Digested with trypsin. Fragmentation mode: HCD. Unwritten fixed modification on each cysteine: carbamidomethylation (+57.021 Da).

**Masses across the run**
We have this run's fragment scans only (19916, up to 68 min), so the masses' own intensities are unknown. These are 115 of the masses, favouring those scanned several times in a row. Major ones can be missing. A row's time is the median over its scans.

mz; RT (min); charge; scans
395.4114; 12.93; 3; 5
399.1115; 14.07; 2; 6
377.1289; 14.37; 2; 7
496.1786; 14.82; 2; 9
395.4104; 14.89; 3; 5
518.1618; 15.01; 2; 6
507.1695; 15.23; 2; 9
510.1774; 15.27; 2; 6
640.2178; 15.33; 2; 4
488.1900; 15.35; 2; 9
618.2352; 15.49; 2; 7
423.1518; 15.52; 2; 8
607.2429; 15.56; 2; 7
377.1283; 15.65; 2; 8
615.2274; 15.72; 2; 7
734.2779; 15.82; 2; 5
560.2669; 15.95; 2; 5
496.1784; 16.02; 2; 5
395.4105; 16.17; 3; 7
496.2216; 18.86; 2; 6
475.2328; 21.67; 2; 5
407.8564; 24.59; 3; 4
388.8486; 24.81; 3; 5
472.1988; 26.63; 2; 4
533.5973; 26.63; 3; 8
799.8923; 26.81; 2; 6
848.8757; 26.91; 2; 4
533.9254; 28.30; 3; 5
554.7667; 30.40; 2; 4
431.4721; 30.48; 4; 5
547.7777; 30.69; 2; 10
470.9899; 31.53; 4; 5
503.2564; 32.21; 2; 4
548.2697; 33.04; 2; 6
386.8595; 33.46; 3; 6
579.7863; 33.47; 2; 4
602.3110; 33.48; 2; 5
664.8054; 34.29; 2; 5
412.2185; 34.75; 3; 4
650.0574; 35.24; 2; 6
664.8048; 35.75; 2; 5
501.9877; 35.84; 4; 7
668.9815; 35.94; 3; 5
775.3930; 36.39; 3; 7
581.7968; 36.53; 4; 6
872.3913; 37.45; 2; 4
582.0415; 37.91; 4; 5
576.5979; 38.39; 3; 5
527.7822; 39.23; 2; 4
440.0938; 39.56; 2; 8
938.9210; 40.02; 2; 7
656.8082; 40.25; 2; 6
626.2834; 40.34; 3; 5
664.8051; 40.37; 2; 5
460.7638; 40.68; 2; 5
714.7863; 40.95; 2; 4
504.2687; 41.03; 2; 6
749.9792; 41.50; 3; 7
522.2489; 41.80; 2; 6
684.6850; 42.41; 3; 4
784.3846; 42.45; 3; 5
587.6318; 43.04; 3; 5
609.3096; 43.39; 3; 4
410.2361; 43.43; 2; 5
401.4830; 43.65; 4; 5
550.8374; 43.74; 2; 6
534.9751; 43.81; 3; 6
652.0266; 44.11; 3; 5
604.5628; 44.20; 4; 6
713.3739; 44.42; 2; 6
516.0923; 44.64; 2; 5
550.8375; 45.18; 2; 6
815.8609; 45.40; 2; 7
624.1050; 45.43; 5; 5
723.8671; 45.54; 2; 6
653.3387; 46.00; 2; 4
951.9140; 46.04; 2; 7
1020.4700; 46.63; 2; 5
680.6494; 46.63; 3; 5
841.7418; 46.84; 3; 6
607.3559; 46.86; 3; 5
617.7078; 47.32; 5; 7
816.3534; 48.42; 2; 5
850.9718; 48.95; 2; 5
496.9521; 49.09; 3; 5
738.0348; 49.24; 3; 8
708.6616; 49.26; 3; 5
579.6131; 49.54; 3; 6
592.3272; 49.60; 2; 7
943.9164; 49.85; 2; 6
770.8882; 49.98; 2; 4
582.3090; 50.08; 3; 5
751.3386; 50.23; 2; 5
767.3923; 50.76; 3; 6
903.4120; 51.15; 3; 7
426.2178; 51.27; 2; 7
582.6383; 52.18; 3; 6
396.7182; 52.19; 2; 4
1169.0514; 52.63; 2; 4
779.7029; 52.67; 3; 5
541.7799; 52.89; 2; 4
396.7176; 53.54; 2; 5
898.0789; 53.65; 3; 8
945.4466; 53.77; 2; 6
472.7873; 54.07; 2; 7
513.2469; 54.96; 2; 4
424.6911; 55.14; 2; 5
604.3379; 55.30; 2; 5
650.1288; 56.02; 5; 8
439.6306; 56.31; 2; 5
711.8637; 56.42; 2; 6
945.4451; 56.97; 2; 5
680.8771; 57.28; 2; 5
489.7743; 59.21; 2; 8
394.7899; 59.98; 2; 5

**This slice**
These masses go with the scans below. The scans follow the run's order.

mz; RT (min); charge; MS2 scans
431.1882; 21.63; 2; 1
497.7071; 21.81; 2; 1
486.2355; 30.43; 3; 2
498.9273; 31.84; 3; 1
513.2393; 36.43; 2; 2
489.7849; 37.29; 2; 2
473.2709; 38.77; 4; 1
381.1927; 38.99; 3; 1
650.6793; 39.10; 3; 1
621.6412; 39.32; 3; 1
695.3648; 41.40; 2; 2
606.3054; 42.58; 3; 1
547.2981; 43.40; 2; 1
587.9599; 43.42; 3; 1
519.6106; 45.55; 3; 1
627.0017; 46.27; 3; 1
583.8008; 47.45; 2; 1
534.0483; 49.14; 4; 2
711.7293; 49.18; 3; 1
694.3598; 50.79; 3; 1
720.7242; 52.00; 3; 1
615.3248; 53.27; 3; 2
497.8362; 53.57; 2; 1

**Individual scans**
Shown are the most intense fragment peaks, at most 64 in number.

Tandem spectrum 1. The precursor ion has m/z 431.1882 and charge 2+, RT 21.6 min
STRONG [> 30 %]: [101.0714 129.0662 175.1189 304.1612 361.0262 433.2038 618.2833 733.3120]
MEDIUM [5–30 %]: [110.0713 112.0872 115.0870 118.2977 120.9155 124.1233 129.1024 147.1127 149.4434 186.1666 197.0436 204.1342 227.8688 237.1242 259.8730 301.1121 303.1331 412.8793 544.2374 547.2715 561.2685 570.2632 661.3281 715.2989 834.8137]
Labelled peaks:
| m/z | ion |
|---|---|
| 101.0714 | a2 |
| 733.3120 | y6 |
| 618.2833 | y5 |
| 129.0662 | b2 |
| 433.2038 | y3 |
| 304.1612 | y2 |
| 175.1189 | y1 |
| 715.2989 | y6-H2O |
| 544.2374 | y4-NH3 |
| 112.0872 | immonium R-NH3 |
| 301.1121 | b4 |
Rank 1: GADGQEER [0.99]

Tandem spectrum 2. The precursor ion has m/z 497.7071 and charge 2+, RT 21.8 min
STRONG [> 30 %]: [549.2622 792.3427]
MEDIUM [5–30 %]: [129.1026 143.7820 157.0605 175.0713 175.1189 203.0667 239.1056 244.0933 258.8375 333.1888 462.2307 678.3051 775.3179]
Labelled peaks:
| m/z | ion |
|---|---|
| 549.2622 | y5 |
| 792.3427 | y7 |
| 333.1888 | y3 |
| 462.2307 | y4 |
| 678.3051 | y6 |
| 203.0667 | b2 |
| 175.0713 | a2 |
| 175.1189 | y1 |
| 775.3179 | y7-NH3 |
| 244.0933 | internal NE |
Rank 1: SDNESESAR [0.99]

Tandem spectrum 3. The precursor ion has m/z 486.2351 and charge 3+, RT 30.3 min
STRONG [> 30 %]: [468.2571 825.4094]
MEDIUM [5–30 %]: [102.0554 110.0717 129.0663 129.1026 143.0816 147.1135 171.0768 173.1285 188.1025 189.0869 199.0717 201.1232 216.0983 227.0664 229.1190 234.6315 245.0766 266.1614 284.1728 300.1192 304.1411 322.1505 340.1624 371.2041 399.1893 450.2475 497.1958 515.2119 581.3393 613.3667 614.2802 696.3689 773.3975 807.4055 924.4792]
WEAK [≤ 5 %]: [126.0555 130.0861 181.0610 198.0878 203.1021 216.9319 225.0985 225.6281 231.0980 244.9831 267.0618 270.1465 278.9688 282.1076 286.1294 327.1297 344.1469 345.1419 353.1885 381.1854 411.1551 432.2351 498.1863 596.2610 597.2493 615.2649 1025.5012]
Labelled peaks:
| m/z | ion |
|---|---|
| 468.2571 | y4 |
| 825.4094 | y7 |
| 696.3689 | y6 |
| 110.0717 | immonium H |
| 216.0983 | b2 |
| 284.1728 | y2 |
| 581.3393 | y5 |
| 102.0554 | immonium E |
| 188.1025 | a2 |
| 171.0768 | internal ST-H2O |
| 450.2475 | y4-H2O |
| 371.2041 | y3 |
| 173.1285 | internal TV-CO |
| 234.6315 | y4 2+ |
| 266.1614 | y2-H2O |
| 201.1232 | internal TV |
| 807.4055 | y7-H2O |
| 515.2119 | b5-H2O |
| 924.4792 | y8 |
| 199.0717 | b2-NH3 |
| 322.1505 | internal PSH |
| 614.2802 | b6-H2O |
| 304.1411 | internal PSH-H2O |
| 245.0766 | internal ED |
| 189.0869 | internal ST |
| 147.1135 | y1 |
| 227.0664 | internal ED-H2O |
| 229.1190 | internal VE |
| 129.1026 | y1-H2O |
| 225.0985 | internal SH |
| 203.1021 | internal TE-CO |
| 615.2649 | b6-NH3 |
| 225.6281 | y4-H2O 2+ |
| 231.0980 | internal TE |
| 344.1469 | internal VED |
| 327.1297 | b3-H2O |
| 353.1885 | y3-H2O |
| 345.1419 | b3 |
| 130.0861 | y1-NH3 |
| 198.0878 | b2-H2O |
Rank 1: NTESTVEDIPSHK [0.99]

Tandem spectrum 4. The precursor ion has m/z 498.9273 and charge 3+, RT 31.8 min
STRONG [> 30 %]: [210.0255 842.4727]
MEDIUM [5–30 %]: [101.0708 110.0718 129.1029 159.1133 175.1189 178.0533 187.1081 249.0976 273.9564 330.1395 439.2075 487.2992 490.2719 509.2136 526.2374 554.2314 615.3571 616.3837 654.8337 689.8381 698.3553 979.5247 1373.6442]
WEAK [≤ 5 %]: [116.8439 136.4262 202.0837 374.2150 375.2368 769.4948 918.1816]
Labelled peaks:
| m/z | ion |
|---|---|
| 842.4727 | y7 |
| 110.0718 | immonium H |
| 698.3553 | y12 2+ |
| 159.1133 | a2 |
| 979.5247 | y8 |
| 654.8337 | y11 2+ |
| 616.3837 | y5 |
| 175.1189 | y1 |
| 187.1081 | b2 |
| 490.2719 | y8 2+ |
| 689.8381 | y12-NH3 2+ |
| 330.1395 | internal SNQ |
| 101.0708 | immonium Q |
| 375.2368 | y3 |
| 202.0837 | internal SN |
Rank 1: VSSNQHPELQSLR [0.99]

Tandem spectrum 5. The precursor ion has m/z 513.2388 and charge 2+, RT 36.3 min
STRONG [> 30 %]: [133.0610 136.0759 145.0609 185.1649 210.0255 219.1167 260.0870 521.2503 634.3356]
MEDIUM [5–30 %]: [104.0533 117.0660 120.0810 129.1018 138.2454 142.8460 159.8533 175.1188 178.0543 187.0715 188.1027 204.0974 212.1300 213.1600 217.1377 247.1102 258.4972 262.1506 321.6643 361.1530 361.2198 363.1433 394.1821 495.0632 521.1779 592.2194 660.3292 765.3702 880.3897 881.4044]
Labelled peaks: none made
Rank 1: no confident match

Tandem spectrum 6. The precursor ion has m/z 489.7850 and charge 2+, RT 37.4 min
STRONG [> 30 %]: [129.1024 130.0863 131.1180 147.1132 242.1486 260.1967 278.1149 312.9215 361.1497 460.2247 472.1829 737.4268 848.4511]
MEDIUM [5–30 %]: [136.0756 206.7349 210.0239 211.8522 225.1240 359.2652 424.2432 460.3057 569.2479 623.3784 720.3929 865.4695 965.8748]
Labelled peaks:
| m/z | ion |
|---|---|
| 737.4268 | y6 |
| 130.0863 | y1-NH3 |
| 129.1024 | y1-H2O |
| 147.1132 | y1 |
| 848.4511 | y7-NH3 |
| 260.1967 | y2 |
| 278.1149 | internal NY |
| 242.1486 | b2 |
| 424.2432 | y7-H2O 2+ |
| 225.1240 | b2-NH3 |
| 136.0756 | immonium Y |
| 865.4695 | y7 |
| 720.3929 | y6-NH3 |
| 359.2652 | y3 |
| 460.3057 | y4 |
| 623.3784 | y5 |
Rank 1: LQNYTVLK [0.99]

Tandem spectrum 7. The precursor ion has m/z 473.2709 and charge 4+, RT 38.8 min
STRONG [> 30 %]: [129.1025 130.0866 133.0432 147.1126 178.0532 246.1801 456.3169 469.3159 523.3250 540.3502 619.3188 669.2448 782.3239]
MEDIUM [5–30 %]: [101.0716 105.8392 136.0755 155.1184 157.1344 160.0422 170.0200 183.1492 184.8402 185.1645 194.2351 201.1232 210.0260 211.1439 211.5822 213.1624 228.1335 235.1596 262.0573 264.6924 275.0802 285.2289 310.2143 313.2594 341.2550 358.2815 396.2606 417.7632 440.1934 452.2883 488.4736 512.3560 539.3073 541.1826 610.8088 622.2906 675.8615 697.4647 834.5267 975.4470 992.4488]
Labelled peaks:
| m/z | ion |
|---|---|
| 540.3502 | b5 |
| 619.3188 | y10 2+ |
| 456.3169 | y4 |
| 147.1126 | y1 |
| 129.1025 | y1-H2O |
| 523.3250 | b5-NH3 |
| 246.1801 | y2 |
| 130.0866 | y1-NH3 |
| 133.0432 | immonium C(cam) |
| 469.3159 | b4 |
| 211.1439 | internal IP |
| 452.2883 | b4-NH3 |
| 341.2550 | b3 |
| 183.1492 | internal IP-CO |
| 101.0716 | immonium Q |
| 834.5267 | y7 |
| 697.4647 | y6 |
| 610.8088 | y10-NH3 2+ |
| 417.7632 | y7 2+ |
| 275.0802 | internal CN |
| 675.8615 | y11 2+ |
| 310.2143 | internal PLV |
| 235.1596 | b4 2+ |
| 541.1826 | internal CNEH |
| 539.3073 | y9 2+ |
| 512.3560 | a5 |
| 313.2594 | a3 |
| 228.1335 | internal VQ |
Rank 1: KLVQALCNEHQIPLVK [0.99]

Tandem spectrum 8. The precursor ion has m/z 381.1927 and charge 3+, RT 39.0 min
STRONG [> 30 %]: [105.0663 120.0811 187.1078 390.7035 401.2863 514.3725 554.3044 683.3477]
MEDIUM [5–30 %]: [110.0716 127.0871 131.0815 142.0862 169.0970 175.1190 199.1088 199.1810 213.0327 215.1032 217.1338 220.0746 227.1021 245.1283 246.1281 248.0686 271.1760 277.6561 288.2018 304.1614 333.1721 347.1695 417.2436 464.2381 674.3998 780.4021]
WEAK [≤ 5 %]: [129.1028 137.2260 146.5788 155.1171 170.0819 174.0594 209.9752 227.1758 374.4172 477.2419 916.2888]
Labelled peaks:
| m/z | ion |
|---|---|
| 187.1078 | a2 |
| 120.0811 | immonium F |
| 390.7035 | y6 2+ |
| 554.3044 | y4 |
| 683.3477 | y5 |
| 175.1190 | y1 |
| 277.6561 | y4 2+ |
| 780.4021 | y6 |
| 417.2436 | y3 |
| 110.0716 | immonium H |
| 199.1088 | internal PE-CO |
| 215.1032 | b2 |
| 227.1021 | internal PE |
| 464.2381 | y7 2+ |
| 217.1338 | internal FP-CO |
| 333.1721 | y5-H2O 2+ |
| 245.1283 | internal FP |
| 304.1614 | y2 |
Rank 1: DVFPEHLER [0.99]

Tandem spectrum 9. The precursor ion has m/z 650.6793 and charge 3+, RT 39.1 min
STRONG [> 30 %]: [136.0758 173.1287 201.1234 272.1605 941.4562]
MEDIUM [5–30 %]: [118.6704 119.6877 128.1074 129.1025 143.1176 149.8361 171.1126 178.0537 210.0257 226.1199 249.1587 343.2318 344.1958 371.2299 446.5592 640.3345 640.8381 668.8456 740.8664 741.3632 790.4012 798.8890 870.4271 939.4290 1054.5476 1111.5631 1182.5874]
Labelled peaks:
| m/z | ion |
|---|---|
| 173.1287 | a2 |
| 272.1605 | b3 |
| 201.1234 | b2 |
| 941.4562 | y8 |
| 790.4012 | y16 2+ |
| 371.2299 | b4 |
| 870.4271 | y7 |
| 143.1176 | internal VA-CO |
| 1111.5631 | y10 |
| 640.8381 | y12 2+ isotope |
| 741.3632 | y15 2+ isotope |
| 668.8456 | y13 2+ |
| 171.1126 | internal VA |
| 129.1025 | y1-H2O |
| 640.3345 | y12 2+ |
| 740.8664 | y15 2+ |
| 1182.5874 | y11 |
| 1054.5476 | y9 |
| 343.2318 | a4 |
| 226.1199 | internal GPA |
Rank 1: TVAVVGSGPAGLACAHQLNK [0.99]

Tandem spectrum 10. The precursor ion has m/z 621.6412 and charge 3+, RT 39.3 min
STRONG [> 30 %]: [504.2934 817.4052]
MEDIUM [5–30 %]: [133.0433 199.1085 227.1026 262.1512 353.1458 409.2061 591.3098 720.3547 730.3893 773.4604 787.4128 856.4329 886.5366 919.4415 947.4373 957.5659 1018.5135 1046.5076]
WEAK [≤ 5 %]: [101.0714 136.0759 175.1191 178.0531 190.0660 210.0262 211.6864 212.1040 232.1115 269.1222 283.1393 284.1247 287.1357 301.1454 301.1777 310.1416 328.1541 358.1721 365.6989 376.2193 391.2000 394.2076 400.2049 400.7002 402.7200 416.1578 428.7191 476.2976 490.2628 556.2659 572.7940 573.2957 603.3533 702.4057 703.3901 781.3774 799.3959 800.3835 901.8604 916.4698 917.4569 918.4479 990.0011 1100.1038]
Labelled peaks:
| m/z | ion |
|---|---|
| 817.4052 | y7 |
| 504.2934 | b4 |
| 947.4373 | b8 |
| 409.2061 | y7 2+ |
| 591.3098 | y5 |
| 1018.5135 | a9 |
| 227.1026 | internal PE |
| 787.4128 | b7 |
| 730.3893 | b6 |
| 720.3547 | y6 |
| 1046.5076 | b9 |
| 262.1512 | y2 |
| 919.4415 | a8 |
| 199.1085 | internal PE-CO |
| 133.0433 | immonium C(cam) |
| 916.4698 | y8 |
| 391.2000 | y3 |
| 301.1777 | b5 2+ |
| 175.1191 | y1 |
| 365.6989 | b6 2+ |
| 476.2976 | a4 |
| 400.2049 | y7-H2O 2+ |
| 490.2628 | y4 |
| 394.2076 | b7 2+ |
| 800.3835 | y7-NH3 |
| 799.3959 | y7-H2O |
| 573.2957 | y5-H2O |
| 284.1247 | internal PEG |
| 556.2659 | internal PETVE |
| 136.0759 | immonium Y |
Rank 1: RYALPEGCVPETVESR [0.99]
Likely co-fragmented peptide: ASQALAVNISAAK [z=2] - b3 287.1357, b4 358.1721, y4 376.2193, y9 886.5366

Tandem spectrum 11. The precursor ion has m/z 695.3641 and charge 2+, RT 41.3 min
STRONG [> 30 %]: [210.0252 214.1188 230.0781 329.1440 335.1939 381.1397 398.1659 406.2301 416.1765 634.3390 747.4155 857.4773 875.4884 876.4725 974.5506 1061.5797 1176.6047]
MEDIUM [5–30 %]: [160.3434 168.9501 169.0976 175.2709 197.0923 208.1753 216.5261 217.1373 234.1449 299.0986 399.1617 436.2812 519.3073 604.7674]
Labelled peaks:
| m/z | ion |
|---|---|
| 875.4884 | y8 |
| 1176.6047 | y11 |
| 634.3390 | y6 |
| 406.2301 | y4 |
| 230.0781 | internal ND |
| 214.1188 | b2 |
| 974.5506 | y9 |
| 747.4155 | y7 |
| 857.4773 | y8-H2O |
| 1061.5797 | y10 |
| 335.1939 | y3 |
| 398.1659 | b4-H2O |
| 329.1440 | b3 |
| 416.1765 | b4 |
| 519.3073 | y5 |
| 197.0923 | b2-NH3 |
| 234.1449 | y2 |
Rank 1: VNDSVQLDIATSK [0.99]

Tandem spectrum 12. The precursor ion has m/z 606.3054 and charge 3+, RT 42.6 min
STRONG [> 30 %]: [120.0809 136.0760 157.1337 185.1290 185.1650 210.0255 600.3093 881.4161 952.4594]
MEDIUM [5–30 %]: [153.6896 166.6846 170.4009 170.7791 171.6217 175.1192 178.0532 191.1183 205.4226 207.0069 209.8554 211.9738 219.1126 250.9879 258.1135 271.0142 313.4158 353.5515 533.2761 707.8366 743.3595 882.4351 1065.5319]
Labelled peaks:
| m/z | ion |
|---|---|
| 120.0809 | immonium F |
| 881.4161 | y8 |
| 600.3093 | y5 |
| 952.4594 | y9 |
| 185.1290 | b2 |
| 157.1337 | a2 |
| 136.0760 | immonium Y |
| 743.3595 | y14 2+ |
| 707.8366 | y13 2+ |
| 219.1126 | internal AF |
| 533.2761 | y10 2+ |
| 1065.5319 | y10 |
| 175.1192 | y1 |
| 191.1183 | internal AF-CO |
Rank 1: IAFAEGYLAGSHPDNVR [0.99]

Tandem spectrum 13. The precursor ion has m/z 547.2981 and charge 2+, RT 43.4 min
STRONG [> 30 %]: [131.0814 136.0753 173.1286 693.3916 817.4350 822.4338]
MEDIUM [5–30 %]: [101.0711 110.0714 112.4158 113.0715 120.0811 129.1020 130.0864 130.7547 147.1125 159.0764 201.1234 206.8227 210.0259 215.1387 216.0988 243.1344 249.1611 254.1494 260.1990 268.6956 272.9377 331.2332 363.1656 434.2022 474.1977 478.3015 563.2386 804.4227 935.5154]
Labelled peaks:
| m/z | ion |
|---|---|
| 822.4338 | y7 |
| 693.3916 | y6 |
| 173.1286 | internal SL-CO |
| 131.0814 | a2 |
| 215.1387 | internal LE-CO |
| 935.5154 | y8 |
| 254.1494 | b3-H2O |
| 478.3015 | y4 |
| 120.0811 | immonium F |
| 804.4227 | y7-H2O |
| 147.1125 | y1 |
| 159.0764 | b2 |
| 331.2332 | y3 |
| 243.1344 | internal LE |
| 201.1234 | internal SL |
| 363.1656 | internal SQF |
| 130.0864 | y1-NH3 |
| 434.2022 | internal SQFA |
| 129.1020 | y1-H2O |
| 216.0988 | internal SQ |
| 101.0711 | immonium Q |
| 260.1990 | y2 |
Rank 1: ASLESQFAIK [0.99]

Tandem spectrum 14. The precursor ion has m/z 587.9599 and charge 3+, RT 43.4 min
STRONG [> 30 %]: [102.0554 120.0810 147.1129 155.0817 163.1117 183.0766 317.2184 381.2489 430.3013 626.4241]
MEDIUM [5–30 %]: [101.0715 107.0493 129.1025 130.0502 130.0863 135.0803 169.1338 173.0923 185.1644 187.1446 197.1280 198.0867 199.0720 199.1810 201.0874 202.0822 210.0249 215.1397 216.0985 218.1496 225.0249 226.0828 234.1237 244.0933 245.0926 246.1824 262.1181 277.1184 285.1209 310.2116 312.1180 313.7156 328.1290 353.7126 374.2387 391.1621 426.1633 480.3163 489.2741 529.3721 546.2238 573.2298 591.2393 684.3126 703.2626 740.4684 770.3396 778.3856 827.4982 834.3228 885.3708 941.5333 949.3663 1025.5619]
Labelled peaks:
| m/z | ion |
|---|---|
| 626.4241 | y6 |
| 102.0554 | a1 |
| 147.1129 | y1 |
| 381.2489 | internal PVIA |
| 120.0810 | immonium F |
| 317.2184 | y3 |
| 183.0766 | b2-H2O |
| 430.3013 | y4 |
| 197.1280 | internal PV |
| 129.1025 | y1-H2O |
| 313.7156 | y6 2+ |
| 130.0863 | y1-NH3 |
| 173.0923 | a2 |
| 310.2116 | internal PVI |
| 426.1633 | b4-H2O |
| 169.1338 | internal PV-CO |
| 573.2298 | b5-H2O |
| 244.0933 | internal EN |
| 827.4982 | y8 |
| 246.1824 | y2 |
| 216.0985 | internal TN |
| 312.1180 | b3-H2O |
| 740.4684 | y7 |
| 480.3163 | internal PVIAV |
| 201.0874 | b2 |
| 202.0822 | internal NS |
| 277.1184 | internal FE |
| 226.0828 | internal EN-H2O |
| 529.3721 | y5 |
| 1025.5619 | y10-NH3 |
| 234.1237 | internal NF-CO |
| 391.1621 | internal ENF |
| 591.2393 | b5 |
| 262.1181 | internal NF |
| 941.5333 | y9 |
| 703.2626 | b6-NH3 |
| 198.0867 | internal TN-H2O |
Rank 1: EAENFETNSNPVIAVK [0.99]

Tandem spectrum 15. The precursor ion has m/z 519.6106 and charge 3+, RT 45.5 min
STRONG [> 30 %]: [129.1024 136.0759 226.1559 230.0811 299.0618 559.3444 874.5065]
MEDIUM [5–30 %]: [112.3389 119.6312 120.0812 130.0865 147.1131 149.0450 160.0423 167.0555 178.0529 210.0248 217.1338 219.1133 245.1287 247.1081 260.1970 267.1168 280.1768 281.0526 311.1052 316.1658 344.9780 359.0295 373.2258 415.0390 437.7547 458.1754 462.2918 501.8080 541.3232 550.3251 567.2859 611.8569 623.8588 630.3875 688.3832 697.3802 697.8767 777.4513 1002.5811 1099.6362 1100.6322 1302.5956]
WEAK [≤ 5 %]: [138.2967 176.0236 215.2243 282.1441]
Labelled peaks:
| m/z | ion |
|---|---|
| 136.0759 | immonium Y |
| 874.5065 | y8 |
| 129.1024 | y1-H2O |
| 559.3444 | y5 |
| 226.1559 | internal PK |
| 247.1081 | b2-CH4SO |
| 311.1052 | b2 |
| 217.1338 | internal FP-CO |
| 120.0812 | immonium F |
| 219.1133 | internal FA |
| 147.1131 | y1 |
| 130.0865 | y1-NH3 |
| 260.1970 | y2 |
| 437.7547 | y8 2+ |
| 630.3875 | y6 |
| 777.4513 | y7 |
| 373.2258 | internal FPK |
| 316.1658 | internal PFA |
| 688.3832 | y12-H2O 2+ |
| 501.8080 | y9 2+ |
| 623.8588 | y11 2+ |
| 458.1754 | b3 |
| 280.1768 | y5 2+ |
| 245.1287 | internal FP |
| 1002.5811 | y9 |
| 1100.6322 | y10 isotope |
| 541.3232 | y10-H2O 2+ |
| 1099.6362 | y10 |
| 462.2918 | y4 |
| 550.3251 | y10 2+ |
| 697.8767 | y12 2+ isotope |
| 697.3802 | y12 2+ |
Rank 1: YM[Oxidation]FPKPFAPTTLK [0.99]

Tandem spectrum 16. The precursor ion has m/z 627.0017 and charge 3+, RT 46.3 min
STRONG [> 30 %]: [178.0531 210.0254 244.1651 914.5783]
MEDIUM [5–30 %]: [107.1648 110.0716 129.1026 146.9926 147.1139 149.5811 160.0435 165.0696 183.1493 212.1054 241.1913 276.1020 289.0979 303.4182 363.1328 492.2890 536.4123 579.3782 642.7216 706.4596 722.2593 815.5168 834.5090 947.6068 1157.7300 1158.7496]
Labelled peaks:
| m/z | ion |
|---|---|
| 244.1651 | y2 |
| 1157.7300 | y10 |
| 276.1020 | b2 |
| 722.2593 | b7 |
| 579.3782 | y10 2+ |
| 947.6068 | y8 |
| 129.1026 | y1-H2O |
| 289.0979 | internal ACG |
| 492.2890 | internal IQLH |
| 706.4596 | y6 |
| 110.0716 | immonium H |
| 834.5090 | y7 |
| 363.1328 | b3 |
| 147.1139 | y1 |
Rank 1: M[Oxidation]QSACGAPIIQLHLVPK [0.99]

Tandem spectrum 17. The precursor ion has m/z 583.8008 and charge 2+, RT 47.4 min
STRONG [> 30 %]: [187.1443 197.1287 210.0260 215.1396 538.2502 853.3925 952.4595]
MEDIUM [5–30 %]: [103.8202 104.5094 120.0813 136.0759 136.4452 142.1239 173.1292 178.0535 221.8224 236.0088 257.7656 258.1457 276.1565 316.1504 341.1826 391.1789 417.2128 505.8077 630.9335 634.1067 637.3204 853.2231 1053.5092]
Labelled peaks:
| m/z | ion |
|---|---|
| 853.3925 | y7 |
| 952.4595 | y8 |
| 187.1443 | a2 |
| 197.1287 | b2-H2O |
| 538.2502 | y4 |
| 215.1396 | b2 |
| 316.1504 | internal VSE |
| 276.1565 | y2 |
| 391.1789 | y3 |
| 1053.5092 | y9 |
| 637.3204 | y5 |
| 120.0813 | immonium F |
| 258.1457 | y2-H2O |
Rank 1: LTVSEVFDEK [0.99]

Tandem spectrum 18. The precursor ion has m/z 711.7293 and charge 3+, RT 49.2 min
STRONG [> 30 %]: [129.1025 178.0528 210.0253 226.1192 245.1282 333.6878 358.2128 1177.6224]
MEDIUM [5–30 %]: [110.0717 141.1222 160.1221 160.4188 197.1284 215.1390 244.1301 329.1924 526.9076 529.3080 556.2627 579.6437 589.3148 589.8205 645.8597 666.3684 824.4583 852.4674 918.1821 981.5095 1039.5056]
Labelled peaks:
| m/z | ion |
|---|---|
| 1177.6224 | y11 |
| 358.2128 | internal PFL |
| 245.1282 | internal PF |
| 333.6878 | y6 2+ |
| 244.1301 | internal DK |
| 529.3080 | y5 |
| 329.1924 | y3 |
| 589.8205 | y11 2+ isotope |
| 666.3684 | y6 |
| 215.1390 | a2 |
| 589.3148 | y11 2+ |
| 852.4674 | y8 |
| 981.5095 | y9 |
| 110.0717 | immonium H |
| 824.4583 | y15 2+ |
| 197.1284 | internal PV |
| 645.8597 | y12 2+ |
Rank 1: ELDKPFLLPVESVHSIPGR [0.90]

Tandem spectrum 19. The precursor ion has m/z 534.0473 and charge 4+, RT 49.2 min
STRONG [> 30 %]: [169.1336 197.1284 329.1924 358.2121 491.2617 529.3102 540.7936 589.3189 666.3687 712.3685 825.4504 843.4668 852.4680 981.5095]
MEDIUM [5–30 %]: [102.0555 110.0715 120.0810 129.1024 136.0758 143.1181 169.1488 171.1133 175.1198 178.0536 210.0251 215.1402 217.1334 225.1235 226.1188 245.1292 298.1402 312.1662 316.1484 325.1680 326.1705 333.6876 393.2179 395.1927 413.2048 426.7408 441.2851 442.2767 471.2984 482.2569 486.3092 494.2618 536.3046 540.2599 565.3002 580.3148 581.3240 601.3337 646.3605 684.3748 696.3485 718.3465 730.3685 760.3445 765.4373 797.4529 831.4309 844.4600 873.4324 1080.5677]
Same neutral mass as scan 18, in a different charge state and at about the same time. Shared peaks include scan 18's y3, y5, y6, y6 2+, y8, y9 and y11 2+.
Labelled peaks:
| m/z | ion |
|---|---|
| 589.3189 | y11 2+ |
| 666.3687 | y6 |
| 169.1336 | internal PV-CO |
| 329.1924 | y3 |
| 529.3102 | y5 |
| 981.5095 | y9 |
| 825.4504 | b7-H2O |
| 197.1284 | internal PV |
| 540.7936 | y10 2+ |
| 491.2617 | y9 2+ |
| 712.3685 | b6-H2O |
| 852.4680 | y8 |
| 358.2121 | internal PFL |
| 843.4668 | b7 |
| 326.1705 | internal PVE |
| 110.0715 | immonium H |
| 245.1292 | internal PF |
| 442.2767 | y4 |
| 333.6876 | y6 2+ |
| 393.2179 | y11 3+ |
| 413.2048 | internal PVES |
| 120.0810 | immonium F |
| 482.2569 | y9-H2O 2+ |
| 426.7408 | y8 2+ |
| 1080.5677 | y10 |
| 217.1334 | internal PF-CO |
| 215.1402 | a2 |
| 312.1662 | y3-NH3 |
| 765.4373 | y7 |
| 175.1198 | y1 |
| 486.3092 | internal KPFL |
| 225.1235 | b2-H2O |
| 580.3148 | y11-H2O 2+ |
| 730.3685 | b6 |
| 471.2984 | internal PFLL |
| 316.1484 | internal VES |
| 298.1402 | internal VES-H2O |
| 565.3002 | b5-H2O |
| 102.0555 | a1 |
Rank 1: ELDKPFLLPVESVHSIPGR [0.99]

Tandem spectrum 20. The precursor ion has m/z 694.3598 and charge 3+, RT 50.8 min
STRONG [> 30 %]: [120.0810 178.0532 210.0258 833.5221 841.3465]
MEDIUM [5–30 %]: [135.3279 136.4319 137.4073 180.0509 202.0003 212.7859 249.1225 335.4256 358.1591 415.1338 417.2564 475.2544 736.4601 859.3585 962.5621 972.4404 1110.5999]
Labelled peaks:
| m/z | ion |
|---|---|
| 120.0810 | immonium F |
| 833.5221 | y7 |
| 841.3465 | b8-H2O |
| 859.3585 | b8 |
| 962.5621 | y8 |
| 736.4601 | y6 |
| 358.1591 | b6 2+ |
| 972.4404 | b9 |
| 417.2564 | y7 2+ |
| 475.2544 | internal PTLY |
Rank 1: VHTTM[Oxidation]EGSLFEPTLYIVK [0.90]

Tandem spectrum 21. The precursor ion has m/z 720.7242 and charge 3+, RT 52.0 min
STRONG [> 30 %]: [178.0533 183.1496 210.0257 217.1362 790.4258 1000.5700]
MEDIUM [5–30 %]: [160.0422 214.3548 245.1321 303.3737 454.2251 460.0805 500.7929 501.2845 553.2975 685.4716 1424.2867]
Labelled peaks:
| m/z | ion |
|---|---|
| 1000.5700 | y10 |
| 217.1362 | a2 |
| 790.4258 | y8 |
| 553.2975 | internal PIGDAV |
| 245.1321 | b2 |
| 500.7929 | y10 2+ |
Rank 1: MISAITNQTTVPIGDAVISTK [0.60] / none of these [0.40]

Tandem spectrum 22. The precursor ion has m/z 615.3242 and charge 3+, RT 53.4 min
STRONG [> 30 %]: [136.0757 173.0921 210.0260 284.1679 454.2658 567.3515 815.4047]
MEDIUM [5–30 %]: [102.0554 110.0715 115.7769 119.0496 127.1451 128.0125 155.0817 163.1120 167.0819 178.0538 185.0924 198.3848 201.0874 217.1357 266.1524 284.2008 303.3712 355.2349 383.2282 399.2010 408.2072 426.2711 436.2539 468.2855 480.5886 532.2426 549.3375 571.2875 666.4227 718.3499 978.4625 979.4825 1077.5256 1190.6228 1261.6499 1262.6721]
Labelled peaks:
| m/z | ion |
|---|---|
| 136.0757 | immonium Y |
| 815.4047 | y7 |
| 173.0921 | a2 |
| 454.2658 | internal PSVVA |
| 567.3515 | internal PSVVAI |
| 284.1679 | y2 |
| 408.2072 | y7 2+ |
| 102.0554 | immonium E |
| 978.4625 | y8 |
| 201.0874 | b2 |
| 1077.5256 | y9 |
| 718.3499 | y6 |
| 383.2282 | internal PSVV |
| 399.2010 | y3 |
| 571.2875 | y5 |
| 1261.6499 | y11 |
| 185.0924 | internal PS |
| 532.2426 | internal PFTAD |
| 167.0819 | internal PS-H2O |
| 1190.6228 | y10 |
| 110.0715 | immonium H |
Rank 1: AEPSVVAIVYPFTADHK [0.99]

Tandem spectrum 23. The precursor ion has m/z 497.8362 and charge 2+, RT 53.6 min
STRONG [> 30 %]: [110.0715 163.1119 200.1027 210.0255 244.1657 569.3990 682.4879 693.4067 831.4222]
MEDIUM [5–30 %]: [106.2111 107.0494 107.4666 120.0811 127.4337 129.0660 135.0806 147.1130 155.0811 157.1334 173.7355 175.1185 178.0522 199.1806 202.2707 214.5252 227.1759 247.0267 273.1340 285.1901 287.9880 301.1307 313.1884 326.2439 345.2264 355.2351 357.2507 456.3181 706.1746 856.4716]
Labelled peaks:
| m/z | ion |
|---|---|
| 244.1657 | y2 |
| 682.4879 | y6 |
| 200.1027 | b3 |
| 569.3990 | y5 |
| 129.0660 | b2 |
| 326.2439 | internal LLV |
| 313.1884 | b4 |
| 285.1901 | a4 |
| 456.3181 | y4 |
| 357.2507 | y3 |
| 147.1130 | y1 |
| 355.2351 | internal GALL |
Rank 1: AGALLLVLPK [0.99]

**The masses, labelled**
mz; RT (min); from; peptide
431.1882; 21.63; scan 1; GADGQEER
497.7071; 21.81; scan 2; SDNESESAR
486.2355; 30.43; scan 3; NTESTVEDIPSHK
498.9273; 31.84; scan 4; VSSNQHPELQSLR
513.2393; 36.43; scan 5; unassigned
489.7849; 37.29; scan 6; LQNYTVLK
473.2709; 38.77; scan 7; KLVQALCNEHQIPLVK
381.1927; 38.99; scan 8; DVFPEHLER
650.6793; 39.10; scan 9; TVAVVGSGPAGLACAHQLNK
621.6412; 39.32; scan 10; RYALPEGCVPETVESR
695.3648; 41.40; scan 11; VNDSVQLDIATSK
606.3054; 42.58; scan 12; IAFAEGYLAGSHPDNVR
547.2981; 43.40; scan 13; ASLESQFAIK
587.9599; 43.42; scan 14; EAENFETNSNPVIAVK
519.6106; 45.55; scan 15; YM[Oxidation]FPKPFAPTTLK
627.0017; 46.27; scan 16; M[Oxidation]QSACGAPIIQLHLVPK
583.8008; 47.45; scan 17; LTVSEVFDEK
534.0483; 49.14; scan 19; ELDKPFLLPVESVHSIPGR
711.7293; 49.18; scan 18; ELDKPFLLPVESVHSIPGR
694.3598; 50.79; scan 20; VHTTM[Oxidation]EGSLFEPTLYIVK
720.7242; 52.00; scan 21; MISAITNQTTVPIGDAVISTK (uncertain)
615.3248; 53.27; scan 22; AEPSVVAIVYPFTADHK
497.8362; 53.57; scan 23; AGALLLVLPK